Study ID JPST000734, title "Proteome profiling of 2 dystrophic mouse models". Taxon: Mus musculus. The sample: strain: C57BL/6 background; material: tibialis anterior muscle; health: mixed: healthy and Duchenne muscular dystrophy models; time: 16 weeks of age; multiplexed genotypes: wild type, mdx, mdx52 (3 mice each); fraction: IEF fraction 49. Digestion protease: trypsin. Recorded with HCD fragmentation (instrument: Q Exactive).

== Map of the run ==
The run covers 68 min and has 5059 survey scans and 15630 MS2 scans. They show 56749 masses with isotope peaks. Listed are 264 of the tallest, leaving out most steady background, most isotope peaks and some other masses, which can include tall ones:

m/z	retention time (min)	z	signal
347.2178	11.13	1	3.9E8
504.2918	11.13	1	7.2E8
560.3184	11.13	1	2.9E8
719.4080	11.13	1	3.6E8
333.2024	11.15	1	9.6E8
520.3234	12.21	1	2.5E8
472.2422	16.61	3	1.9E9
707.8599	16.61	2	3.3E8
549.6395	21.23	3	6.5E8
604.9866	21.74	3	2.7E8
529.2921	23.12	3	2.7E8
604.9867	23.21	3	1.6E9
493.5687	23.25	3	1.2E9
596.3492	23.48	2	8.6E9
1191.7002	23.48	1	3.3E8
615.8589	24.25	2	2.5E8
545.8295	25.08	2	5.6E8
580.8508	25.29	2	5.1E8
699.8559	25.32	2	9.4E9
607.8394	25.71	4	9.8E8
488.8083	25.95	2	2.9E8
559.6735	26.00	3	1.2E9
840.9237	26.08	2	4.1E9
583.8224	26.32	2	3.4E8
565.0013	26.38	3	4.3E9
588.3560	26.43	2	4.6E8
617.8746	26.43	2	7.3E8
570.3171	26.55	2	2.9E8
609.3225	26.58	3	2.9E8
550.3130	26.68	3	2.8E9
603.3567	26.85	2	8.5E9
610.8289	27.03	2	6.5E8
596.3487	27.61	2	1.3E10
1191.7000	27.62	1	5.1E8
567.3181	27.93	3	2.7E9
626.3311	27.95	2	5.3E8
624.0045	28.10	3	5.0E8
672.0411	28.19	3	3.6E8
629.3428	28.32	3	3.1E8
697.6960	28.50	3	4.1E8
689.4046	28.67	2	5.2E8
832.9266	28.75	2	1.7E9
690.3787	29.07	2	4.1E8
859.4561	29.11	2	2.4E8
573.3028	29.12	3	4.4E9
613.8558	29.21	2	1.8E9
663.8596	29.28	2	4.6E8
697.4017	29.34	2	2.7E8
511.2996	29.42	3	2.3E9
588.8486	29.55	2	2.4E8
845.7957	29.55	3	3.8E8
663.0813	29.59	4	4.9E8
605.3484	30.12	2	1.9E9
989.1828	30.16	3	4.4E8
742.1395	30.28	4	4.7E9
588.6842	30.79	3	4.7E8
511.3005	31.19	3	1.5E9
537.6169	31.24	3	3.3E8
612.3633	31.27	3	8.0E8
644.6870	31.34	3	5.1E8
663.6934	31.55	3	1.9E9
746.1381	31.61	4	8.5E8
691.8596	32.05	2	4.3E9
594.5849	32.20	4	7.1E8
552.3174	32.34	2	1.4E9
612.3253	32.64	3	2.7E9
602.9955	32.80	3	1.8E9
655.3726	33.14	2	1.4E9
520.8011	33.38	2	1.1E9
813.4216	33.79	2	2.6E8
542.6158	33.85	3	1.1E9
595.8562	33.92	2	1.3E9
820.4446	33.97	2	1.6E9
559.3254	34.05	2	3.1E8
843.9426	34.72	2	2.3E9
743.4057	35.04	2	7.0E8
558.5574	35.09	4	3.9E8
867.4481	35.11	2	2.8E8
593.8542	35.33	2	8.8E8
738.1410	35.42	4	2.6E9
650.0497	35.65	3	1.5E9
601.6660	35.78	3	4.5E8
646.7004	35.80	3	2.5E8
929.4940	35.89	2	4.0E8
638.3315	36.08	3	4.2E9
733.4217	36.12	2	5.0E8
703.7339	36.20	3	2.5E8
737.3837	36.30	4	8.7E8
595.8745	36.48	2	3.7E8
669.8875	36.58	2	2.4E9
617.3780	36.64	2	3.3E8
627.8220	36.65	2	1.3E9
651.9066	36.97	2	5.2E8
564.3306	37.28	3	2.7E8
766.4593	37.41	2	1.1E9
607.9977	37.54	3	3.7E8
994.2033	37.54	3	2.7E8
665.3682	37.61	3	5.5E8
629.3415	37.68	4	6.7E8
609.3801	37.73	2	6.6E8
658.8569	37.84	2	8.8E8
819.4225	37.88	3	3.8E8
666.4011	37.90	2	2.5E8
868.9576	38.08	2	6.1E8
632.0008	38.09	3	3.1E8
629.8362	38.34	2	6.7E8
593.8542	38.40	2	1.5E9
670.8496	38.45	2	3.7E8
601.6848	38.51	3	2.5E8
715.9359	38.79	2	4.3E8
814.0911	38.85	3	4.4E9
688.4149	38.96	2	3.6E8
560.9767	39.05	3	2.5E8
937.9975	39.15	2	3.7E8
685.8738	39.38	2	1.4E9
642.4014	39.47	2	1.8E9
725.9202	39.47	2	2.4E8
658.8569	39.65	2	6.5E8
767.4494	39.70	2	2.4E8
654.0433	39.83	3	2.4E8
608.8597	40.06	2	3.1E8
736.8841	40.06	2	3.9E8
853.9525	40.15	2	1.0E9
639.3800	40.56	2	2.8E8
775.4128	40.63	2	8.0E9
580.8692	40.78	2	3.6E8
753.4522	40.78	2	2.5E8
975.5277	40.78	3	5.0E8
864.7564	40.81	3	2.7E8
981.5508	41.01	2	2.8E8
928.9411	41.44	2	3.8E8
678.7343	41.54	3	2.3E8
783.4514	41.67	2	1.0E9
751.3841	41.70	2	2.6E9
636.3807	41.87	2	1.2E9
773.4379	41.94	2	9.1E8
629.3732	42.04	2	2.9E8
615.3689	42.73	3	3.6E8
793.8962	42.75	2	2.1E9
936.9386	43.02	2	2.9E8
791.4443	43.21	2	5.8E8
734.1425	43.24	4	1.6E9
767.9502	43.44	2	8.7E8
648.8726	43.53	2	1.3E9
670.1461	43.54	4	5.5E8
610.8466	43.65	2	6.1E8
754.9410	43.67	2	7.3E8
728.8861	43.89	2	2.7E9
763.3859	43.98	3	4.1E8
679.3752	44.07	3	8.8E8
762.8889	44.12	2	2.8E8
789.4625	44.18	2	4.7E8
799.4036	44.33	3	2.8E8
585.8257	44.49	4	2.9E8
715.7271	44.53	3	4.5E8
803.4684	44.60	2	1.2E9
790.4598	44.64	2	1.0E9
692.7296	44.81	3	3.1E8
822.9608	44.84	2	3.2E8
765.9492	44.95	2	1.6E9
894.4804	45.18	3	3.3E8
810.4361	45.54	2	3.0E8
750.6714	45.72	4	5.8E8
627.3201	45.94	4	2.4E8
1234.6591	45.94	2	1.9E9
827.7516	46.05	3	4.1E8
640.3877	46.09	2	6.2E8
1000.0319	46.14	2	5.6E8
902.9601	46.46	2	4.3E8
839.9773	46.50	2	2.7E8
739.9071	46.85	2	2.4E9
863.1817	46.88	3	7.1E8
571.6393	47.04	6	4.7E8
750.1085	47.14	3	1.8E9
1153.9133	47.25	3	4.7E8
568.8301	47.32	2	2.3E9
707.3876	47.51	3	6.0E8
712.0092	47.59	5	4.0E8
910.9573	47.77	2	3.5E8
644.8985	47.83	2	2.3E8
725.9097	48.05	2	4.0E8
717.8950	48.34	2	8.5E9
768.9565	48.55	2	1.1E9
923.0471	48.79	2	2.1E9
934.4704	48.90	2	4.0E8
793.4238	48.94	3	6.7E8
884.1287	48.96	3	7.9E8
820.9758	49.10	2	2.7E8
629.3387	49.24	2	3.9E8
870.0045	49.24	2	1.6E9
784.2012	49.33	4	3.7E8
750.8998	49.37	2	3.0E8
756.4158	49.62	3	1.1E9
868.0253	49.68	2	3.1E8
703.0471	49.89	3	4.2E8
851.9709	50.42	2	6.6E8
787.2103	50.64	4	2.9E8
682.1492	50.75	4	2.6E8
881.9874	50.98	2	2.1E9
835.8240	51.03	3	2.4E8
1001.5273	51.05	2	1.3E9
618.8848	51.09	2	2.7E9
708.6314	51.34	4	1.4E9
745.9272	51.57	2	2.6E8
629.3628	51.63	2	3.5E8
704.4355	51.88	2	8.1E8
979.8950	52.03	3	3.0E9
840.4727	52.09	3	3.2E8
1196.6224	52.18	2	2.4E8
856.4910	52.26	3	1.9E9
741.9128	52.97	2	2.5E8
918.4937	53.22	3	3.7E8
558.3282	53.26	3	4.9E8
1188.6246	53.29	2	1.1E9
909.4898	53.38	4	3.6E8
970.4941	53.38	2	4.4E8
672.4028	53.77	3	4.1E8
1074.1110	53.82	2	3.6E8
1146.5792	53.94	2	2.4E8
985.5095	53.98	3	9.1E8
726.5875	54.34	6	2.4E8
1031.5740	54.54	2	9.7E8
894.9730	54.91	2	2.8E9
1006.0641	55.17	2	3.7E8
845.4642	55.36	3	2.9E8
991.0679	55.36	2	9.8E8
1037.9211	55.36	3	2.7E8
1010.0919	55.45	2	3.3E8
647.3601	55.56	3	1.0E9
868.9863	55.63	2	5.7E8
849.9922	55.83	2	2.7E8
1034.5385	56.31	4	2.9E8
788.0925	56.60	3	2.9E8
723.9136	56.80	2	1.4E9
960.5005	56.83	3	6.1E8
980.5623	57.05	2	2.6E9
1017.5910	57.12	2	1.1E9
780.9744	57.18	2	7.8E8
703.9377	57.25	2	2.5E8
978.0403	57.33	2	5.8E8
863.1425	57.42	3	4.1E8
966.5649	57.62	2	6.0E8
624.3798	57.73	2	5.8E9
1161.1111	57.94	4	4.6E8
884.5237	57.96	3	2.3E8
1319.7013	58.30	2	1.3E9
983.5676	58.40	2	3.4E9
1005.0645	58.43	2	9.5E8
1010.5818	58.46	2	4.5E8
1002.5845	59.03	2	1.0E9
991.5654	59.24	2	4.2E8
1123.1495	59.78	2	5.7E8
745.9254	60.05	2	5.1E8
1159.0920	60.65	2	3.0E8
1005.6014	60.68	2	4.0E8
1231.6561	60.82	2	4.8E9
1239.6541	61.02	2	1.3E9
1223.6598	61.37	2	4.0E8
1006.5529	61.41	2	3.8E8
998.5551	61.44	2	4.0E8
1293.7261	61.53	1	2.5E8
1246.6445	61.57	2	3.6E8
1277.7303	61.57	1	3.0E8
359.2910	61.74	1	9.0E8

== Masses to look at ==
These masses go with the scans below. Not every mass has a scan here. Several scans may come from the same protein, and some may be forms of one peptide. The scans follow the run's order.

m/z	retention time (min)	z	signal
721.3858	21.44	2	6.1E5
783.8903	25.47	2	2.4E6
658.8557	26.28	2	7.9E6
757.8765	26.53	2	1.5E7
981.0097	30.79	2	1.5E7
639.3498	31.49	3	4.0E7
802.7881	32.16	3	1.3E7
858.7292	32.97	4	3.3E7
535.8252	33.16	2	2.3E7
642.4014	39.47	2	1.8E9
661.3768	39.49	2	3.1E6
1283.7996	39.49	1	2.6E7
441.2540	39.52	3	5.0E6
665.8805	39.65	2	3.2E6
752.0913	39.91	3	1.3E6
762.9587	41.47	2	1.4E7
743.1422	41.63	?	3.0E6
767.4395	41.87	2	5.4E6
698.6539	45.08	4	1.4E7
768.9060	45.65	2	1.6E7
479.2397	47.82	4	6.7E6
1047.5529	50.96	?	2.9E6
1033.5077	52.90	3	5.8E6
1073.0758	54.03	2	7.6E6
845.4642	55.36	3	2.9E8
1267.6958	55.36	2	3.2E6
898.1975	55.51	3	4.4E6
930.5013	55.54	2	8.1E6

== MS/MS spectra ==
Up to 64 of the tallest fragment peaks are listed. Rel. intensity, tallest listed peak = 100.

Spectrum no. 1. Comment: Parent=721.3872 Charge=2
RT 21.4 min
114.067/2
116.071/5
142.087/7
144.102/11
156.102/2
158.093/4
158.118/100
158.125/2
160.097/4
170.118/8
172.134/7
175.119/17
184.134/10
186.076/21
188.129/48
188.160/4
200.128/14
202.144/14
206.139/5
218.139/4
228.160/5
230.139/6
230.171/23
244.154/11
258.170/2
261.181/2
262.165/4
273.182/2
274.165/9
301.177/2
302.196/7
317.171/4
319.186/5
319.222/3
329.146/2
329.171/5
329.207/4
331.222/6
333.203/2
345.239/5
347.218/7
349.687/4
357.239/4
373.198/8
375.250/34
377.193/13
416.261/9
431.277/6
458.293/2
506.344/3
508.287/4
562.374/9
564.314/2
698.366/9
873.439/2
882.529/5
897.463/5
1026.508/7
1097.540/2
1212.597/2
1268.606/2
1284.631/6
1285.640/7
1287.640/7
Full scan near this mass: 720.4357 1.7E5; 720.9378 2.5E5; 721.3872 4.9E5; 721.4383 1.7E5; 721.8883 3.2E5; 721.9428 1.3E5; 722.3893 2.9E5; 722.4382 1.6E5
Fragment assignments:
  158.09 y1-NH3
  175.12 y1
  230.17 cleaved tag
  416.26 y4
  698.37 b4
  873.44 y8
  897.46 b6
  1026.51 b7
  1097.54 b8
Possible peptides:
  [+229.1629]-PNQEAQEAVAR, 0.75
  anything else, 0.25

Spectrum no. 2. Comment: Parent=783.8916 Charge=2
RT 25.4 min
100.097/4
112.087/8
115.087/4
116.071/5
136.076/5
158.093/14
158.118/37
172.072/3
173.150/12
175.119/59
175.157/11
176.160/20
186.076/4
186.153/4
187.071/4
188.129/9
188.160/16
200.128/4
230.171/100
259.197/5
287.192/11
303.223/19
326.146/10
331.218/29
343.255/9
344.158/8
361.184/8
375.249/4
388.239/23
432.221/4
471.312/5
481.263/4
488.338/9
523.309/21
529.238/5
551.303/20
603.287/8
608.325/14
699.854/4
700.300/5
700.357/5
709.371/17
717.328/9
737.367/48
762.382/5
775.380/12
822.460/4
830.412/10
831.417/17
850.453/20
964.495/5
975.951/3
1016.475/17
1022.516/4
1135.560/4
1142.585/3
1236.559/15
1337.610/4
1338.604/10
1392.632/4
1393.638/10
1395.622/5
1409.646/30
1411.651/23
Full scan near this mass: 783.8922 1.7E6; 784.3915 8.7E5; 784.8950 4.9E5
Fragment assignments:
  112.09 Imm-R-NH3
  136.08 Imm-Y
  158.09 y1-NH3
  172.07 int(NG)
  175.12 y1
  187.07 int(GE)
  230.17 cleaved tag
  303.22 a1
  331.22 b1
  344.16 y3-NH3
  361.18 y3
  388.24 b2
  432.22 y4
  523.31 a3
  529.24 y5-NH3
  551.30 b3
  603.29 y6
  608.33 b4
  700.30 y7-NH3
  709.37 a5
  717.33 y7
  737.37 b5
  775.38 prec-NH3++
  822.46 a6
  830.41 y8
  850.45 b6
  964.50 b7
  1016.48 y10
  1135.56 b9
  1236.56 y12
Possible peptides:
  [+229.1629]-TGYGEINGNAGER, 0.99

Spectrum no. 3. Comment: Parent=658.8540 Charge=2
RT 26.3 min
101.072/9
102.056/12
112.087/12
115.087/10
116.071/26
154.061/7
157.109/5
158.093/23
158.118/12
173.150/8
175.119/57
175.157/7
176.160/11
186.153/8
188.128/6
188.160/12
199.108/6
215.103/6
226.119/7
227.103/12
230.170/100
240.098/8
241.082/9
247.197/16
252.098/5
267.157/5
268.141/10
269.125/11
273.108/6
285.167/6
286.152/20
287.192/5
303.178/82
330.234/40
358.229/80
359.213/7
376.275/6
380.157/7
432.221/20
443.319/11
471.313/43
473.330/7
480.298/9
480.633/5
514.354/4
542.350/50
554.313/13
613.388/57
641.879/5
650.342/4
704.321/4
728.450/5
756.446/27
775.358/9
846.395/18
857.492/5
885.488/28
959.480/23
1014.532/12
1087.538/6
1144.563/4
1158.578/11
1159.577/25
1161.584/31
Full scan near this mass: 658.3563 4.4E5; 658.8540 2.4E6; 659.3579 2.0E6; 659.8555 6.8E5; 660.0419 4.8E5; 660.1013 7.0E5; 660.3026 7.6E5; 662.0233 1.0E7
Fragment assignments:
  101.07 Imm-Q
  102.06 Imm-E
  112.09 Imm-R-NH3
  157.11 y1-H2O
  158.09 y1-NH3
  175.12 y1
  215.10 int(AE[+14.0157])
  230.17 cleaved tag
  273.11 int(E[+14.0157]E)
  285.17 y2-H2O
  286.15 y2-NH3
  303.18 y2
  330.23 a1
  358.23 b1
  432.22 y3
  443.32 a2
  471.31 b2
  514.35 a3
  542.35 b3
  613.39 b4
  650.34 prec-NH3++
  704.32 y5
  728.45 a5
  756.45 b5
  775.36 y6
  846.40 y7
  857.49 a6
  885.49 b6
  959.48 y8
  1014.53 b7
Possible peptides:
  [+229.1629]-QLAAE[+14.0157]EEQR, 0.85
  anything else, 0.15

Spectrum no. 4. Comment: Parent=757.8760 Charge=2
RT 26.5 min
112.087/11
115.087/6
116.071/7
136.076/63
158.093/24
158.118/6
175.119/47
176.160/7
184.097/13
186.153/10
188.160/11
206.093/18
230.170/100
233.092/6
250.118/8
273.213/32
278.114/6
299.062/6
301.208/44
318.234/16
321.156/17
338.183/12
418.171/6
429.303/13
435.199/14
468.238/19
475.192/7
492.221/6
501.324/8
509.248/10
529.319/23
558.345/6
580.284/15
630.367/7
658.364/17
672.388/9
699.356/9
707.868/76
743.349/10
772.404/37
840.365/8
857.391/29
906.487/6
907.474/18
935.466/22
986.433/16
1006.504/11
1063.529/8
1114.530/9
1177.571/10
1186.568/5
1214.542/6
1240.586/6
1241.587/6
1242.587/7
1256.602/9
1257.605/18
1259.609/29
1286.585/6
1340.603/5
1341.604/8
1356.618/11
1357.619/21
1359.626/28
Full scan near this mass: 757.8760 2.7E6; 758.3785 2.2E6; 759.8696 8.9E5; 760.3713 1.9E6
Fragment assignments:
  112.09 Imm-R-NH3
  136.08 Imm-Y
  158.09 y1-NH3
  175.12 y1
  230.17 cleaved tag
  250.12 int(NY-CO)
  273.21 a1
  278.11 int(NY)
  301.21 b1
  321.16 y2-NH3
  338.18 y2
  435.20 y3-NH3
  468.24 b5++
  492.22 y4-NH3
  501.32 a2
  509.25 y4
  529.32 b2
  580.28 y5
  630.37 a3
  658.36 b3
  743.35 y6
  772.40 b4
  840.37 y7-NH3
  857.39 y7
  907.47 a5
  935.47 b5
  986.43 y8
  1006.50 b6
  1063.53 b7
  1177.57 b8
  1214.54 y9
Possible peptides:
  [+229.1629]-AK[+100.0160]ENYAGNYR, 0.90

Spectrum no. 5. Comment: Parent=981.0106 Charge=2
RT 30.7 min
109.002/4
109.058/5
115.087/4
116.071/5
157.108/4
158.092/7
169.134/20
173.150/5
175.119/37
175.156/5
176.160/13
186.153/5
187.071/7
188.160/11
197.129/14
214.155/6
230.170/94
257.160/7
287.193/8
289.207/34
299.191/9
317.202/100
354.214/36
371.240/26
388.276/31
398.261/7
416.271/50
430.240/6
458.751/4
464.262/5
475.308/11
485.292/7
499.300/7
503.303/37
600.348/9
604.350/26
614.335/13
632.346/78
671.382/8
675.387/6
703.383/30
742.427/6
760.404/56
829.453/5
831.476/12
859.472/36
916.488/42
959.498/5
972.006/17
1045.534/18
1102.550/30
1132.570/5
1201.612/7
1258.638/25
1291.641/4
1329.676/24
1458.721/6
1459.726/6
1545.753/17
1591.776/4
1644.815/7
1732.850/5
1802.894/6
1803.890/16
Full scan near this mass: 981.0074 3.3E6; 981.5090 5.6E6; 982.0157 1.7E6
Fragment assignments:
  157.11 y1-H2O
  158.09 y1-NH3
  169.13 int(PV-CO)
  175.12 y1
  187.07 int(GE)
  197.13 int(PV)
  230.17 cleaved tag
  257.16 y2-NH3
  289.21 a1
  317.20 b1
  354.21 y3-NH3
  371.24 y3
  388.28 a2
  398.26 b2-H2O
  416.27 b2
  458.75 y9++
  475.31 a3
  485.29 b3-H2O
  499.30 y4
  503.30 b3
  600.35 y5
  604.35 a4
  614.34 b4-H2O
  632.35 b4
  671.38 y6
  675.39 a5
  703.38 b5
  742.43 y7
  760.40 b6
  829.45 y8
  831.48 a7
  859.47 b7
  916.49 b8
  972.01 prec-H2O++
  1045.53 b9
  1102.55 y11
  1132.57 b10
  1201.61 y12
  1258.64 y13
  1329.68 y14
  1458.72 y15
  1459.73 y15 M+1
  1545.75 y16
  1644.82 y17
Possible peptides:
  [+229.1629]-SVSEAGVGESSAATQPVR, 0.99

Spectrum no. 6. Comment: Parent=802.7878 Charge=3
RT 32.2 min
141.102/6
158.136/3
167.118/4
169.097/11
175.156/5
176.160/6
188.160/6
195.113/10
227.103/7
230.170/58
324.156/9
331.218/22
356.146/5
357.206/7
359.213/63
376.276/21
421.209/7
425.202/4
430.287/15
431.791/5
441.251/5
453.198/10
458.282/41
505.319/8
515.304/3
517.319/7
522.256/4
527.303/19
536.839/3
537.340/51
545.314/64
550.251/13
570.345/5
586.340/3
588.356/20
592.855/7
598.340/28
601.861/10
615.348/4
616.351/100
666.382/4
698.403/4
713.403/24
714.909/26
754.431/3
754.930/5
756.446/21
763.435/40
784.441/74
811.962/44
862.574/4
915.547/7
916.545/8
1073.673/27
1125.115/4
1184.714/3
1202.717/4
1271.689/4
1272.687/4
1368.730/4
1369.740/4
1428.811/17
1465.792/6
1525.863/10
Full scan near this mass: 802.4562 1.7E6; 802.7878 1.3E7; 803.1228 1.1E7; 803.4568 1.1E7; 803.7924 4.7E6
Fragment assignments:
  141.10 int(AP-CO)
  167.12 int(PP-CO)
  169.10 int(AP)
  195.11 int(PP)
  227.10 int(PE)
  230.17 cleaved tag
  324.16 int(PPE)
  331.22 a1
  356.15 int(PEE)
  359.21 b1
  376.28 y1
  421.21 int(PPPE)
  430.29 a2
  431.79 y3++
  453.20 int(PPEE)
  458.28 b2
  505.32 y2
  517.32 a3
  527.30 b3-H2O
  537.34 y5++
  545.31 b3
  550.25 int(PPPEE)
  588.36 a4
  592.86 y6-H2O++
  598.34 b4-H2O
  601.86 y6++
  616.35 b4
  666.38 y7++
  698.40 int(EPNK[+229.1629])
  713.40 b5
  714.91 y8++
  754.43 y9-H2O++
  754.93 y9-H2O++ M+1
  756.45 a6
  763.44 y9++
  784.44 b6
  811.96 y10++
  862.57 y3
  1073.67 y5
  1184.71 y6-H2O
  1202.72 y6
  1428.81 y8
  1525.86 y9
Possible peptides:
  [+229.1629]-EVSAPAPPPEEPNK[+229.1629]EK[+229.1629], 0.99

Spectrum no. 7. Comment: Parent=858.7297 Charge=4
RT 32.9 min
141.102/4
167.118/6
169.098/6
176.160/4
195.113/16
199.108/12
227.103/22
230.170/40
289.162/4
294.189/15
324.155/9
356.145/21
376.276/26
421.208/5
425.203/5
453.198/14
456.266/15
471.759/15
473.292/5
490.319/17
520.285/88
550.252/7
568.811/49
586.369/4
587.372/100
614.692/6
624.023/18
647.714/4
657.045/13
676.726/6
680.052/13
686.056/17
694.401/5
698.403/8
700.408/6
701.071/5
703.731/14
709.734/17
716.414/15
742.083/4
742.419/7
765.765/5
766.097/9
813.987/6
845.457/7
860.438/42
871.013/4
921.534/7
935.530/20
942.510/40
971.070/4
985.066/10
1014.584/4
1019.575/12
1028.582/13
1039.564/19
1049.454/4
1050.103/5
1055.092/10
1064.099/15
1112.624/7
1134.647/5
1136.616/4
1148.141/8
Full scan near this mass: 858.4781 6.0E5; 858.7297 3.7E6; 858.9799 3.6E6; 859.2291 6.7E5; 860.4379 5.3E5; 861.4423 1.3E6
Fragment assignments:
  141.10 int(AP-CO)
  167.12 int(PP-CO)
  169.10 int(AP)
  195.11 int(PP)
  199.11 int(PT)
  227.10 int(EP)
  230.17 cleaved tag
  294.19 y3++
  324.16 int(PPE)
  356.15 int(PEE)
  376.28 y1
  421.21 int(PPPE)
  453.20 int(PPEE)
  456.27 b2
  471.76 y6++
  473.29 y2-NH3
  490.32 y2
  520.29 y7++
  550.25 int(PPPEE)
  568.81 y8++
  587.37 y3
  624.02 b10+++
  657.05 b11+++
  686.06 b12+++
  698.40 y4-H2O
  709.73 b13+++
  716.41 y4
  742.08 b14+++
  742.42 b14+++ M+1
  765.77 b15+++
  766.10 b15+++ M+1
  813.99 b8++
  845.46 y5
  871.01 b9++
  935.53 b10++
  942.51 y6
  985.07 b11++
  1019.58 b12-H2O++
  1028.58 b12++
  1039.56 y7
  1055.09 b13-H2O++
  1064.10 b13++
  1112.62 b14++
  1136.62 y8
  1148.14 b15++
Possible peptides:
  [+229.1629]-PEPTK[+229.1629]K[+229.1629]EENEVSAPAPPPEEPNK[+229.1629] via the M+1 peak, 0.99

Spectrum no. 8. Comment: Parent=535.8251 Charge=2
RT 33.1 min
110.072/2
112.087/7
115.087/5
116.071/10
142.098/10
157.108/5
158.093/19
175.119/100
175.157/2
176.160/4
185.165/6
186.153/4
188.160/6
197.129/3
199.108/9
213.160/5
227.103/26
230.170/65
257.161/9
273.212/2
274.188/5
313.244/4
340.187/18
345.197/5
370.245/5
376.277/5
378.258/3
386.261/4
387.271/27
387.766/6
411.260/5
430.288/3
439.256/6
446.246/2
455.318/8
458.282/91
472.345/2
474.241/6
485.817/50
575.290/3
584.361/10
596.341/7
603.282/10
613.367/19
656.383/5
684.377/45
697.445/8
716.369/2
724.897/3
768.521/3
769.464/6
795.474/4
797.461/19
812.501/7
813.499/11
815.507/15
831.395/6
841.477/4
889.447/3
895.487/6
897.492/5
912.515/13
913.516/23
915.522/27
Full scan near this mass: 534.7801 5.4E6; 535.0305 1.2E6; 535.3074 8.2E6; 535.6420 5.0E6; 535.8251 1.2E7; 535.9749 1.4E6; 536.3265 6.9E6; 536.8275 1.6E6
Fragment assignments: nothing assigned
Possible peptides: unassigned

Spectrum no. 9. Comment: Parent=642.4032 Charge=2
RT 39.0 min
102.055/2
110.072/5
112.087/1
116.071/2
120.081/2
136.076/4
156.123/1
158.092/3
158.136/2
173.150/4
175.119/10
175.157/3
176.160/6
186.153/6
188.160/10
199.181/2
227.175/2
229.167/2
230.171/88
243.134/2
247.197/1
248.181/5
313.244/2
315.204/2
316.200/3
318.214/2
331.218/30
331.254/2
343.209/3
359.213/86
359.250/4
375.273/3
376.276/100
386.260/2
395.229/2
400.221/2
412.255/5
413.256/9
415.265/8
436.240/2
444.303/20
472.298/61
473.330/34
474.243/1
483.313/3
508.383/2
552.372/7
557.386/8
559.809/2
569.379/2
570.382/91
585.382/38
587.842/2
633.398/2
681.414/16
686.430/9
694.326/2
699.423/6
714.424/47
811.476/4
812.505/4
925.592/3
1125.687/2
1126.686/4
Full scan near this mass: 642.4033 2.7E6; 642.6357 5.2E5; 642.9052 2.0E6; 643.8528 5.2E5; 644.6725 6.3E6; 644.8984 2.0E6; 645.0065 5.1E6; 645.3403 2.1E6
Fragment assignments:
  102.06 Imm-E
  199.18 int(II-CO)
  227.18 int(II)
  230.17 cleaved tag
  243.13 int(IE)
  331.22 a1
  359.21 b1
  359.25 y1-NH3
  376.28 y1
  444.30 a2
  472.30 b2
  473.33 y2
  552.37 y3-H2O
  557.39 a3
  570.38 y3
  585.38 b3
  633.40 prec-H2O++
  681.41 y4-H2O
  686.43 a4
  699.42 y4
  714.42 b4
  811.48 b5
  812.51 y5
  925.59 y6
Possible peptides:
  [+229.1629]-EIIEPPK[+229.1629], 0.98

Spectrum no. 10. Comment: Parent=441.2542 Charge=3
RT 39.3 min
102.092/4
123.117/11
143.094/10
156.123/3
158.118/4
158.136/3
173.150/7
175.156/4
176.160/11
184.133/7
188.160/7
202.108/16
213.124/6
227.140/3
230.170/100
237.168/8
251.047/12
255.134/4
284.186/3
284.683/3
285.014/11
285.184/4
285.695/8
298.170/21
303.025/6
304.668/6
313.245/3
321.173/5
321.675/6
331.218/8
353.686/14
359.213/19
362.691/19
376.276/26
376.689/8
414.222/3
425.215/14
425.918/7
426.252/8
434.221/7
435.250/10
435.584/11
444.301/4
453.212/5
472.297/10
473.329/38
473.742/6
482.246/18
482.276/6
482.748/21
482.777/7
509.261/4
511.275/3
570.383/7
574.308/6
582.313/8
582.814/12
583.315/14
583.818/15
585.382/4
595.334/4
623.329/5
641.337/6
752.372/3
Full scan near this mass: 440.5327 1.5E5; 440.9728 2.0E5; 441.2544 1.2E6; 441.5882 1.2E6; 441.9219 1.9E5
Relative to scan 9, this peptide measures about 37.95 Da heavier. The peaks in common include scan 9's b1, b2, b3, y1, y2 and y3. Shifted by that mass: scan 9's b4 to 752.37.
Fragment assignments:
  230.17 cleaved tag
  237.17 y2++
  285.70 y3++
  331.22 a1
  359.21 b1
  376.28 y1
  435.25 prec-H2O+++
  435.58 prec-H2O+++ M+1
  444.30 a2
  472.30 b2
  473.33 y2
  482.28 y6++
  482.78 y6++ M+1
  570.38 y3
  585.38 b3
  752.37 b4
Possible peptides:
  [+229.1629]-EIIEPPK[+229.1629], carrying a calcium ion in place of two protons (+37.947 Da) at an undetermined site, 0.90

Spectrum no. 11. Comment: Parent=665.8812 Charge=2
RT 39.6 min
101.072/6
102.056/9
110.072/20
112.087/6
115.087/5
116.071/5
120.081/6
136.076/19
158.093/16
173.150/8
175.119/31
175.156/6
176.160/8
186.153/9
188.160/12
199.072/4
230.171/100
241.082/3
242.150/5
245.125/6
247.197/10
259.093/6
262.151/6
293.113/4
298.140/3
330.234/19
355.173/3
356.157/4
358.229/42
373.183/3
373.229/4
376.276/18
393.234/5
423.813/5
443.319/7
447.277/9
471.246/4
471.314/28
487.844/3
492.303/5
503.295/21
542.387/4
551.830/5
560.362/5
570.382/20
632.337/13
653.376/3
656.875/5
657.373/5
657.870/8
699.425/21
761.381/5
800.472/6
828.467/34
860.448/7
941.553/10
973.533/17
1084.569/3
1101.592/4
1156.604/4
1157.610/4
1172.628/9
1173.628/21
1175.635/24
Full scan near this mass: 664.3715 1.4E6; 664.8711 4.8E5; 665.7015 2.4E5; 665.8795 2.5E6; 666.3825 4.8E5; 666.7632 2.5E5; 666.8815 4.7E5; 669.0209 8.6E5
Fragment assignments:
  101.07 Imm-Q
  102.06 Imm-E
  112.09 Imm-R-NH3
  158.09 y1-NH3
  175.12 y1
  230.17 cleaved tag
  241.08 int(EE-H2O)
  242.15 int(LQ)
  245.13 y2-NH3
  259.09 int(EE)
  262.15 y2
  330.23 a1
  358.23 b1
  373.18 y3-NH3
  443.32 a2
  471.25 int(LVEE)
  471.31 b2
  503.30 y4
  542.39 a3
  570.38 b3
  632.34 y5
  656.88 prec-H2O++
  657.37 prec-NH3++
  657.87 prec-NH3++ M+1
  699.43 b4
  761.38 y6
  800.47 a5
  828.47 b5
  860.45 y7
  941.55 b6
  973.53 y8
Possible peptides:
  [+229.1629]-QLVEELQSR, 0.99

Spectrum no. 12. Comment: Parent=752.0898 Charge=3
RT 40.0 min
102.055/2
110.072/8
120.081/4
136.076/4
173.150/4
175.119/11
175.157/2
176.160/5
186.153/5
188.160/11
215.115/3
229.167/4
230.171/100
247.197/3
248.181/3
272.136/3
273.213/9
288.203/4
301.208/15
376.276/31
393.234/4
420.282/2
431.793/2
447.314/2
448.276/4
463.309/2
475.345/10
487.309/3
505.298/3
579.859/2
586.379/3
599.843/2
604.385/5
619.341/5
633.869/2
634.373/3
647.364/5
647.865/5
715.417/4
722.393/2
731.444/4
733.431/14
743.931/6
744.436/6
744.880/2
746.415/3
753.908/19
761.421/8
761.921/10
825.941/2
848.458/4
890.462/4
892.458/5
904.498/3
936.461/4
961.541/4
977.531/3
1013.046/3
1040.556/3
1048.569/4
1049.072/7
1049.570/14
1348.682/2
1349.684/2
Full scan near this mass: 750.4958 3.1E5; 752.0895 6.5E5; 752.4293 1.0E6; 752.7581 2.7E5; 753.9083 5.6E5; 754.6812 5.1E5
Fragment assignments:
  102.06 Imm-E
  120.08 Imm-F
  230.17 cleaved tag
  273.21 a1
  301.21 b1
  376.28 y1
  420.28 a2
  448.28 b2
  475.35 y2
  505.30 b3
  586.38 y3-H2O
  604.39 y3
  619.34 b4
  647.36 b8++
  647.87 b8++ M+1
  715.42 y4-H2O
  733.43 y4
  746.42 prec-NH3+++
  761.42 b10++
  761.92 b10++ M+1
  825.94 b11++
  848.46 y5
  890.46 b12++
  936.46 b7
  961.54 y6
  977.53 y13++
Possible peptides:
  [+229.1629]-AFGNSTEK[+229.1629]LDEEVK[+229.1629], 0.99

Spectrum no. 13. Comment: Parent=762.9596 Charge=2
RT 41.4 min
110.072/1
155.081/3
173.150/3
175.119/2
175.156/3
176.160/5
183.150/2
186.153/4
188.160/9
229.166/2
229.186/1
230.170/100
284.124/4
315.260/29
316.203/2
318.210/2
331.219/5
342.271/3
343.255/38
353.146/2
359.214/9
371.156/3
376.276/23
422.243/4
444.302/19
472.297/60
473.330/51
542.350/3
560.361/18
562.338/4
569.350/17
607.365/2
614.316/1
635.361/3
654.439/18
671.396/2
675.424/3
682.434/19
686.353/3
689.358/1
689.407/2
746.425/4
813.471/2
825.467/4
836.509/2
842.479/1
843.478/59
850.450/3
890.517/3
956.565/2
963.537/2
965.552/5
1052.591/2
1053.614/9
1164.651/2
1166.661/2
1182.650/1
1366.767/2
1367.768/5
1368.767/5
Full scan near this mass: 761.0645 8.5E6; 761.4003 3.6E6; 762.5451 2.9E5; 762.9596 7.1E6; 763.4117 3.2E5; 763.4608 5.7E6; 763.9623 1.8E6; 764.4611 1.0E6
Fragment assignments:
  155.08 int(PG)
  230.17 cleaved tag
  284.12 int(PGE)
  315.26 a1
  343.26 b1
  371.16 int(PGES)
  376.28 y1
  422.24 y6++
  444.30 a2
  472.30 b2
  473.33 y2
  542.35 y3-H2O
  560.36 y3
  569.35 b3
  654.44 a4
  671.40 y4-H2O
  682.43 b4
  689.41 y4
  746.43 y5
  825.47 y6-H2O
  836.51 b6
  843.48 y6
  956.57 y7
  965.55 b7
  1052.59 b8
  1053.61 y8
  1164.65 y9-H2O
  1182.65 y9
Possible peptides:
  [+229.1629]-IEPIPGESPK[+229.1629], 0.99

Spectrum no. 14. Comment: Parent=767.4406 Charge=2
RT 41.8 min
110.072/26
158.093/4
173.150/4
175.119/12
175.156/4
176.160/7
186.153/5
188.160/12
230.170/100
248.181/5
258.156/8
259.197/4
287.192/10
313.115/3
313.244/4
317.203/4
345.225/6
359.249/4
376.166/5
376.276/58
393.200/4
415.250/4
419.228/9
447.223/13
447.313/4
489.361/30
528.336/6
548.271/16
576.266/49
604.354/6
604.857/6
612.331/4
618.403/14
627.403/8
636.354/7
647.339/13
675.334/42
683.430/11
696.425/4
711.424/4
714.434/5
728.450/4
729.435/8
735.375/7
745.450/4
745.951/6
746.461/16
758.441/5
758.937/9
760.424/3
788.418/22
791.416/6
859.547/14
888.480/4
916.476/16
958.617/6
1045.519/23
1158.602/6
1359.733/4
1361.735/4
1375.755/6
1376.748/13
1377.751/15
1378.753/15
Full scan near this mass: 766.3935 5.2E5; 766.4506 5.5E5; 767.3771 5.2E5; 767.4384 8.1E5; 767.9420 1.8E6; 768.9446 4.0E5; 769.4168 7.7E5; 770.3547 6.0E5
Fragment assignments:
  230.17 cleaved tag
  259.20 a1
  287.19 b1
  359.25 y1-NH3
  376.28 y1
  419.23 a2
  447.22 b2
  489.36 y2
  548.27 a3
  576.27 b3
  618.40 y3
  647.34 a4
  675.33 b4
  728.45 y4-H2O
  729.44 y4-NH3
  746.46 y4
  758.44 prec-H2O++
  760.42 a5
  788.42 b5
  859.55 y5
  888.48 a6
  916.48 b6
  958.62 y6
  1045.52 b7
  1158.60 b8
Possible peptides:
  [+229.1629]-GC[+57.0215]EVIQEIK[+229.1629], 0.99

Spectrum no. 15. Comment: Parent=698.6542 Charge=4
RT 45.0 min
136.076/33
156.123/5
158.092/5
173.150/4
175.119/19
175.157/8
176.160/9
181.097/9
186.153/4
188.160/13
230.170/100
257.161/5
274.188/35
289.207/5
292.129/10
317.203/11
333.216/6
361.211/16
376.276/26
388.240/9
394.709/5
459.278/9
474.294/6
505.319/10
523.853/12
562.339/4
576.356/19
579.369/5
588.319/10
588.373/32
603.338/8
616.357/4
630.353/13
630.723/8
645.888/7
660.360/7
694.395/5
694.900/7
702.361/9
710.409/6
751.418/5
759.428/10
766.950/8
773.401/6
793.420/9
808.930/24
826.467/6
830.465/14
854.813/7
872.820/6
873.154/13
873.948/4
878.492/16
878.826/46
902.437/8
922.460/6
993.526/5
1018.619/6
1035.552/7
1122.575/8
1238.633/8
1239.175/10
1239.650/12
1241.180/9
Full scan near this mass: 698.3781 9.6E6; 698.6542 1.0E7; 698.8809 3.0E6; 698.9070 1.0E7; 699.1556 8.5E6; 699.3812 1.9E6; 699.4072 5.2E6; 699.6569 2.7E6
Fragment assignments:
  230.17 cleaved tag
  289.21 a1
  317.20 b1
  376.28 y1
  388.24 b2
  459.28 b3
  505.32 y2
  523.85 y5++
  576.36 y3
  579.37 y6-H2O++
  588.32 b4
  588.37 y6++
  630.35 b8++
  630.72 y10+++
  645.89 y7++
  694.40 prec-NH3++++
  702.36 b5
  710.41 y8++
  751.42 b10++
  766.95 y9++
  773.40 b6
  808.93 b11++
  902.44 b7
Possible peptides:
  [+229.1629]-SAAENAEK[+229.1629]IEDELK[+229.1629]AEK[+229.1629], 0.99

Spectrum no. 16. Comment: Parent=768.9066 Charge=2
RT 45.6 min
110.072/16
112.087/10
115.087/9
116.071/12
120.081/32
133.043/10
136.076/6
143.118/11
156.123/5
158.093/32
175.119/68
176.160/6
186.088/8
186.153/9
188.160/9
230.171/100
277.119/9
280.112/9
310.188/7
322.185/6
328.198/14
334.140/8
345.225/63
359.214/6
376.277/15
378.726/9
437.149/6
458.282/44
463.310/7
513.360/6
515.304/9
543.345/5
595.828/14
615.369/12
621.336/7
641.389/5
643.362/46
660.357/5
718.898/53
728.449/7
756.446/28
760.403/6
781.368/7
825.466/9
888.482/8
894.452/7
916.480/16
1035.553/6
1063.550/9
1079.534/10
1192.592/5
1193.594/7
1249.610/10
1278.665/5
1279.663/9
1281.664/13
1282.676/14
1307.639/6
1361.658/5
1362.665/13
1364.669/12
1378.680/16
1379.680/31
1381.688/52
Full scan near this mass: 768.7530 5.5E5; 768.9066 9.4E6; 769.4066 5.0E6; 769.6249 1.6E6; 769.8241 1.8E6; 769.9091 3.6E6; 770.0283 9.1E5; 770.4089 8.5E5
Fragment assignments:
  112.09 Imm-R-NH3
  120.08 Imm-F
  133.04 Imm-C(cam)
  158.09 y1-NH3
  175.12 y1
  186.09 int(GQ)
  230.17 cleaved tag
  277.12 int(FE)
  328.20 y3-NH3
  334.14 int(FEG)
  345.23 y3
  437.15 int(C[+57.0215]FE)
  458.28 b1
  515.30 b2
  615.37 a3
  621.34 y5
  643.36 b3
  728.45 a4
  756.45 b4
  781.37 y6
  888.48 a5
  894.45 y7
  916.48 b5
  1035.55 a6
  1063.55 b6
  1079.53 y9
  1192.59 b7
  1193.59 b7 M+1
  1249.61 b8
Possible peptides:
  [+229.1629]-K[+100.0160]GQLC[+57.0215]FEGLR, 0.90

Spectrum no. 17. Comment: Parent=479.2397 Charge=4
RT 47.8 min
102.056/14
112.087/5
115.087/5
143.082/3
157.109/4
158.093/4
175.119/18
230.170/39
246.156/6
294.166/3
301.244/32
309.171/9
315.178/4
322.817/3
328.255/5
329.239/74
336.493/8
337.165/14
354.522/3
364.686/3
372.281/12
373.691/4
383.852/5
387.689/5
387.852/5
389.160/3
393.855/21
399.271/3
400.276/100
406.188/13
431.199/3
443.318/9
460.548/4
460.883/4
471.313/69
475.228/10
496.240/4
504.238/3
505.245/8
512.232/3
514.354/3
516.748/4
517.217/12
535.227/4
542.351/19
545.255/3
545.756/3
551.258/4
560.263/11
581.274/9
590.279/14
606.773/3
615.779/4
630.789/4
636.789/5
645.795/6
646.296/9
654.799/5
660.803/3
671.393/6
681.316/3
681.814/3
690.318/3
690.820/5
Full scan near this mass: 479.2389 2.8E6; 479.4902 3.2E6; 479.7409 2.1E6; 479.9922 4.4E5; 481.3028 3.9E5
Fragment assignments:
  102.06 Imm-E
  112.09 Imm-R-NH3
  115.09 int(AA-CO)
  143.08 int(AA)
  157.11 y1-H2O
  158.09 y1-NH3
  175.12 y1
  230.17 cleaved tag
  246.16 y2
  301.24 a1
  329.24 b1
  372.28 a2
  389.16 y3-NH3
  400.28 b2
  406.19 y3
  443.32 a3
  471.31 b3
  496.24 y8-H2O++
  505.25 y8++
  514.35 a4
  542.35 b4
  671.39 b5
Possible peptides:
  [+229.1629]-VAAAESM[+15.9949]PLLLEC[+57.0215]AR with a calcium ion in place of two protons (+37.947 Da); the site is not settled, 0.90

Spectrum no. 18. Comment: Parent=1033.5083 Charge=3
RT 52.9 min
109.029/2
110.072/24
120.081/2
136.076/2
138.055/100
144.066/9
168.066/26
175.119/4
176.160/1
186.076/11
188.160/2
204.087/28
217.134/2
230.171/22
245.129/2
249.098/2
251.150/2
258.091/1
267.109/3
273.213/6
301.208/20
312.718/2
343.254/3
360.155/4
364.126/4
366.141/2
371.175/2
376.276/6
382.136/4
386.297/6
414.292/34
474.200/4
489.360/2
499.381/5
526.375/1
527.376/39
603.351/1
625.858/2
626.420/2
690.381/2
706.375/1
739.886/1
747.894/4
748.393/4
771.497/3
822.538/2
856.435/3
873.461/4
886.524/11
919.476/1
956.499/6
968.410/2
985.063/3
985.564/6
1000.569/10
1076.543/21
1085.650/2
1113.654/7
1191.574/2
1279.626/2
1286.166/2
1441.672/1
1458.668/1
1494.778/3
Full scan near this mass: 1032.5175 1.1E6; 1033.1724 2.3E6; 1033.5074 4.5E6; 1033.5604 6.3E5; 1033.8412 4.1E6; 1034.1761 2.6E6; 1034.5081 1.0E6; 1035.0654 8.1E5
Fragment assignments: nothing assigned
Possible peptides: not identified

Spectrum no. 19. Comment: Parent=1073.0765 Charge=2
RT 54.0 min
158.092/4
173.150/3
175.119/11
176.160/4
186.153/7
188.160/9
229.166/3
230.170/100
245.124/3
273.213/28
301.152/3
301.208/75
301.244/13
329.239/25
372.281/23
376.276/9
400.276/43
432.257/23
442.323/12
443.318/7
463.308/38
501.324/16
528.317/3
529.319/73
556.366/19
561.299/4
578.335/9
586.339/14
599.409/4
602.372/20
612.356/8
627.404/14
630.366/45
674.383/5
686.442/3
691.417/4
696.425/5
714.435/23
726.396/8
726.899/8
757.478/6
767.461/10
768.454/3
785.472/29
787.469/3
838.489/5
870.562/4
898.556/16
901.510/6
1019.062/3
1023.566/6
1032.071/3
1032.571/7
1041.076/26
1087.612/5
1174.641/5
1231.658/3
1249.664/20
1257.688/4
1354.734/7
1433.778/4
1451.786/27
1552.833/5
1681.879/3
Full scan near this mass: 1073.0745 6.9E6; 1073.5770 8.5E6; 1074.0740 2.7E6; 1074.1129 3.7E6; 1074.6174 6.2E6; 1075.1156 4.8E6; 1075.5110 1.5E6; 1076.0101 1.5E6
Fragment assignments:
  158.09 y1-NH3
  175.12 y1
  230.17 cleaved tag
  245.12 y2-NH3
  273.21 a1
  301.15 int(SVN)
  301.21 b1
  372.28 a2
  400.28 b2
  432.26 y4
  501.32 a3
  529.32 b3
  561.30 y5
  602.37 a4
  612.36 b4-H2O
  630.37 b4
  674.38 y6
  787.47 y7
  901.51 y8
  1041.08 prec-CH4SO++
  1087.61 y10
  1174.64 y11
  1257.69 y12-CH4SO
  1354.73 y13-CH4SO
  1451.79 y14-CH4SO
  1552.83 y15-CH4SO
  1681.88 y16-CH4SO
Possible peptides:
  [+229.1629]-AVETPPM[+15.9949]SSVNLLEGLSR, 0.99

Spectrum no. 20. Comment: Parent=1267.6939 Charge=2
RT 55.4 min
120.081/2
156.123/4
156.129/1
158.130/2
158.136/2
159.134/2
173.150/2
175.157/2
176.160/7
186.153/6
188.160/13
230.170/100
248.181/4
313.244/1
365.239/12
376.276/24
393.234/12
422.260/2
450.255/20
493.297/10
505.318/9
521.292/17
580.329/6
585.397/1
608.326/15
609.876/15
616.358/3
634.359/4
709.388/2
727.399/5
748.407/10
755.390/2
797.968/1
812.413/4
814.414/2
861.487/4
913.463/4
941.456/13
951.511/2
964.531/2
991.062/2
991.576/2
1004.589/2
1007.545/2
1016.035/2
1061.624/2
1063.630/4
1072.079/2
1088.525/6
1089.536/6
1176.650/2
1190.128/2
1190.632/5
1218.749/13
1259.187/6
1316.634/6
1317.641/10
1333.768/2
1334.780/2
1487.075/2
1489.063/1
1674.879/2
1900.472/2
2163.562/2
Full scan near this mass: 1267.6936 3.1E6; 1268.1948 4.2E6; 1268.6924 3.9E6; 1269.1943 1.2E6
Fragment assignments:
  120.08 Imm-F
  230.17 cleaved tag
  365.24 a1
  376.28 y1
  393.23 b1
  422.26 a2
  450.26 b2
  493.30 a3
  505.32 y2
  521.29 b3
  580.33 a4
  608.33 b4
  634.36 y3
  727.40 a5
  748.41 y4
  755.39 b5
  812.41 b6
  861.49 y5
  913.46 a7
  941.46 b7
  1007.55 y13++
  1088.53 b8
  1089.54 b8 M+1
  1218.75 y6
  1259.19 prec-NH3++
  1316.63 b10
  1317.64 b10 M+1
  1333.77 y7
  1334.78 y7 M+1
Possible peptides:
  [+229.1629]-YGASFGEFIDK[+229.1629]LNEEK[+229.1629], 0.99

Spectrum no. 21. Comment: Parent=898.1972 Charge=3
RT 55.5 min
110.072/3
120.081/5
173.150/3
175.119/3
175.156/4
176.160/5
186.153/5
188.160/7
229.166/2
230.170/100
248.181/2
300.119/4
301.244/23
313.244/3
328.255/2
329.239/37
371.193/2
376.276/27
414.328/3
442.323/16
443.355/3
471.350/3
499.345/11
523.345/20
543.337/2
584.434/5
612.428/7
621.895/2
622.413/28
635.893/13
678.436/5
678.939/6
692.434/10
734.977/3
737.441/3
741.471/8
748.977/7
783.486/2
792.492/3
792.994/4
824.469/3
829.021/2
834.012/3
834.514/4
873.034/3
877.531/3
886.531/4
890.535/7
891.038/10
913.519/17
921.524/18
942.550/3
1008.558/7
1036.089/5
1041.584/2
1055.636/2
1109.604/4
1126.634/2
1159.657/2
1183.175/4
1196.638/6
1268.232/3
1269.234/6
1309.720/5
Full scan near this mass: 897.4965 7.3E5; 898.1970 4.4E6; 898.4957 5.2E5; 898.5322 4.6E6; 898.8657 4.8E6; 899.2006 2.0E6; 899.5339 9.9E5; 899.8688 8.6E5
Fragment assignments:
  120.08 Imm-F
  230.17 cleaved tag
  300.12 int(PSD)
  301.24 a1
  329.24 b1
  376.28 y1
  414.33 a2
  442.32 b2
  471.35 a3
  499.35 b3
  523.35 y2
  584.43 a4
  612.43 b4
  622.41 y3
  635.89 b8++
  692.43 b9++
  737.44 y4
  741.47 b5
  748.98 b10++
  783.49 b11-H2O++
  792.49 b11++
  792.99 b11++ M+1
  824.47 y5
  834.01 b12-H2O++
  834.51 b12-H2O++ M+1
  877.53 b13-H2O++
  886.53 b13++
  890.54 y12++
  891.04 y12++ M+1
  913.52 b7
  921.52 y6
  1008.56 y7
  1036.09 b16++
  1109.60 y8
  1196.64 y9
  1309.72 y10
Possible peptides:
  [+229.1629]-VIGLEGDK[+229.1629]ILSTSPSDVFK[+229.1629], 0.99

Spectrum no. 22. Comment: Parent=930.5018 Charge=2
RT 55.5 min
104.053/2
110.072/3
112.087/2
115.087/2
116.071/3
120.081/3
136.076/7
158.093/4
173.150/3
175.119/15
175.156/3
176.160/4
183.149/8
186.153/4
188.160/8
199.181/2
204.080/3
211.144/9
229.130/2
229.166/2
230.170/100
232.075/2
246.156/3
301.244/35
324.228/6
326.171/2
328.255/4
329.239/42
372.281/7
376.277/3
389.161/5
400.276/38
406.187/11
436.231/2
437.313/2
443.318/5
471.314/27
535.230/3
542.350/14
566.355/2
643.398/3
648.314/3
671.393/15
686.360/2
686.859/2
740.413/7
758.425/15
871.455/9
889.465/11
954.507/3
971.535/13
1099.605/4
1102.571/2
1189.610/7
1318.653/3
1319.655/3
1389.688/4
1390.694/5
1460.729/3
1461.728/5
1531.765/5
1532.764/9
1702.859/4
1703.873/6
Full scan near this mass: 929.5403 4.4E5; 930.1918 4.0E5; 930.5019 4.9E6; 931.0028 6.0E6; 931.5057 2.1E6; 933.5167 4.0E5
Compared with scan 17, the neutral mass is about 53.94 Da lighter. The peaks in common include that scan's b1, b2, b3, b4, b5, y1, y2 and y3.
Fragment assignments:
  104.05 Imm-M
  112.09 Imm-R-NH3
  158.09 y1-NH3
  175.12 y1
  183.15 int(PL-CO)
  204.08 int(C[+57.0215]A-CO)
  211.14 int(PL)
  229.13 y2-NH3
  230.17 cleaved tag
  232.08 int(C[+57.0215]A)
  246.16 y2
  301.24 a1
  324.23 int(PLL)
  329.24 b1
  372.28 a2
  389.16 y3-NH3
  400.28 b2
  406.19 y3
  437.31 int(PLLL)
  443.32 a3
  471.31 b3
  535.23 y4
  542.35 b4
  566.36 int(PLLLE)
  643.40 a5
  648.31 y5
  671.39 b5
  740.41 b6-H2O
  758.43 b6
  871.46 b7-H2O
  889.47 b7
  954.51 y8-NH3
  971.54 y8
  1099.61 b9
  1102.57 y9
  1189.61 y10
  1318.65 y11
  1319.66 y11 M+1
  1389.69 y12
  1390.69 y12 M+1
  1460.73 y13
  1461.73 y13 M+1
  1531.77 y14
  1532.76 y14 M+1
Possible peptides:
  [+229.1629]-VAAAESMPLLLEC[+57.0215]AR, 0.99

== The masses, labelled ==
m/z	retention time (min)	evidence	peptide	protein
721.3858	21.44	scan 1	[+229.1629]-PNQEAQEAVAR (uncertain)	Plec, if the peptide is right
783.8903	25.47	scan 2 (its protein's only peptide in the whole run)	[+229.1629]-TGYGEINGNAGER	Nufip2 (rests on one peptide)
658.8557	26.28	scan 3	[+229.1629]-QLAAE[+14.0157]EEQR	Plec
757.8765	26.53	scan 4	[+229.1629]-AK[+100.0160]ENYAGNYR	Mybpc1
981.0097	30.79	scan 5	[+229.1629]-SVSEAGVGESSAATQPVR	Myom3
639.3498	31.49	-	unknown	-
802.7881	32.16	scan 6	[+229.1629]-EVSAPAPPPEEPNK[+229.1629]EK[+229.1629]	Mybpc1
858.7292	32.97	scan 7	[+229.1629]-PEPTK[+229.1629]K[+229.1629]EENEVSAPAPPPEEPNK[+229.1629] via the M+1 peak	Mybpc1
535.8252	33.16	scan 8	unknown	-
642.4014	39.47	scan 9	[+229.1629]-EIIEPPK[+229.1629]	Mybpc1
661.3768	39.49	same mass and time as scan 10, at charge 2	[+229.1629]-EIIEPPK[+229.1629], carrying a calcium ion in place of two protons (+37.947 Da) at an undetermined site	Mybpc1
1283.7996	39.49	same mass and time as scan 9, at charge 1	[+229.1629]-EIIEPPK[+229.1629]	Mybpc1
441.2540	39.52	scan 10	[+229.1629]-EIIEPPK[+229.1629] + a calcium ion in place of two protons (+37.947 Da) (site open)	Mybpc1
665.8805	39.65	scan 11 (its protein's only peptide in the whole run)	[+229.1629]-QLVEELQSR	Mib2 (rests on one peptide)
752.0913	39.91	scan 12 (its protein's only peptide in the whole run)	[+229.1629]-AFGNSTEK[+229.1629]LDEEVK[+229.1629]	Usp16 (rests on one peptide)
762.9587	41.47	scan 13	[+229.1629]-IEPIPGESPK[+229.1629]	Eif5b
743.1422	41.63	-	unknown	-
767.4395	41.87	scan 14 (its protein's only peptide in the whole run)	[+229.1629]-GC[+57.0215]EVIQEIK[+229.1629]	RO60 (rests on one peptide)
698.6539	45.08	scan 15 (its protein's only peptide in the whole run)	[+229.1629]-SAAENAEK[+229.1629]IEDELK[+229.1629]AEK[+229.1629]	Lrrfip1 (or a close relative) (rests on one peptide)
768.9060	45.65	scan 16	[+229.1629]-K[+100.0160]GQLC[+57.0215]FEGLR	Plec
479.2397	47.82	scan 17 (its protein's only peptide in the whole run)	[+229.1629]-VAAAESM[+15.9949]PLLLEC[+57.0215]AR, carrying a calcium ion in place of two protons (+37.947 Da) at an undetermined site	Ipo5 (rests on one peptide)
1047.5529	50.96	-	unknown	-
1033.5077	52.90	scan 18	unknown	-
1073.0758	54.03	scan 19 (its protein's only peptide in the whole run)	[+229.1629]-AVETPPM[+15.9949]SSVNLLEGLSR	Gapvd1 (rests on one peptide)
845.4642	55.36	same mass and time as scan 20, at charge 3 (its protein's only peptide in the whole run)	[+229.1629]-YGASFGEFIDK[+229.1629]LNEEK[+229.1629]	Atp5pb (rests on one peptide)
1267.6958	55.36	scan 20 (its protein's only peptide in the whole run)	[+229.1629]-YGASFGEFIDK[+229.1629]LNEEK[+229.1629]	Atp5pb (rests on one peptide)
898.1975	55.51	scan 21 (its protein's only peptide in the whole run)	[+229.1629]-VIGLEGDK[+229.1629]ILSTSPSDVFK[+229.1629]	Immp1l (rests on one peptide)
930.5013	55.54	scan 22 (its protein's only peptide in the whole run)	[+229.1629]-VAAAESMPLLLEC[+57.0215]AR	Ipo5 (rests on one peptide)

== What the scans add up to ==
- Scans 3 and 16: 2 peptides of Plectin (Plec, Q9QXS1). These scans cover residues 2119-2127 and 3113-3122 of its 4691 residues. Scan 1 may belong here too.
- Scans 4, 6, 7, 9 and 10: 4 peptides of Myosin-binding protein C, slow-type (Mybpc1, Q6P6L5). These scans cover residues 2-26, 133-142 and 815-821 of its 1124 residues.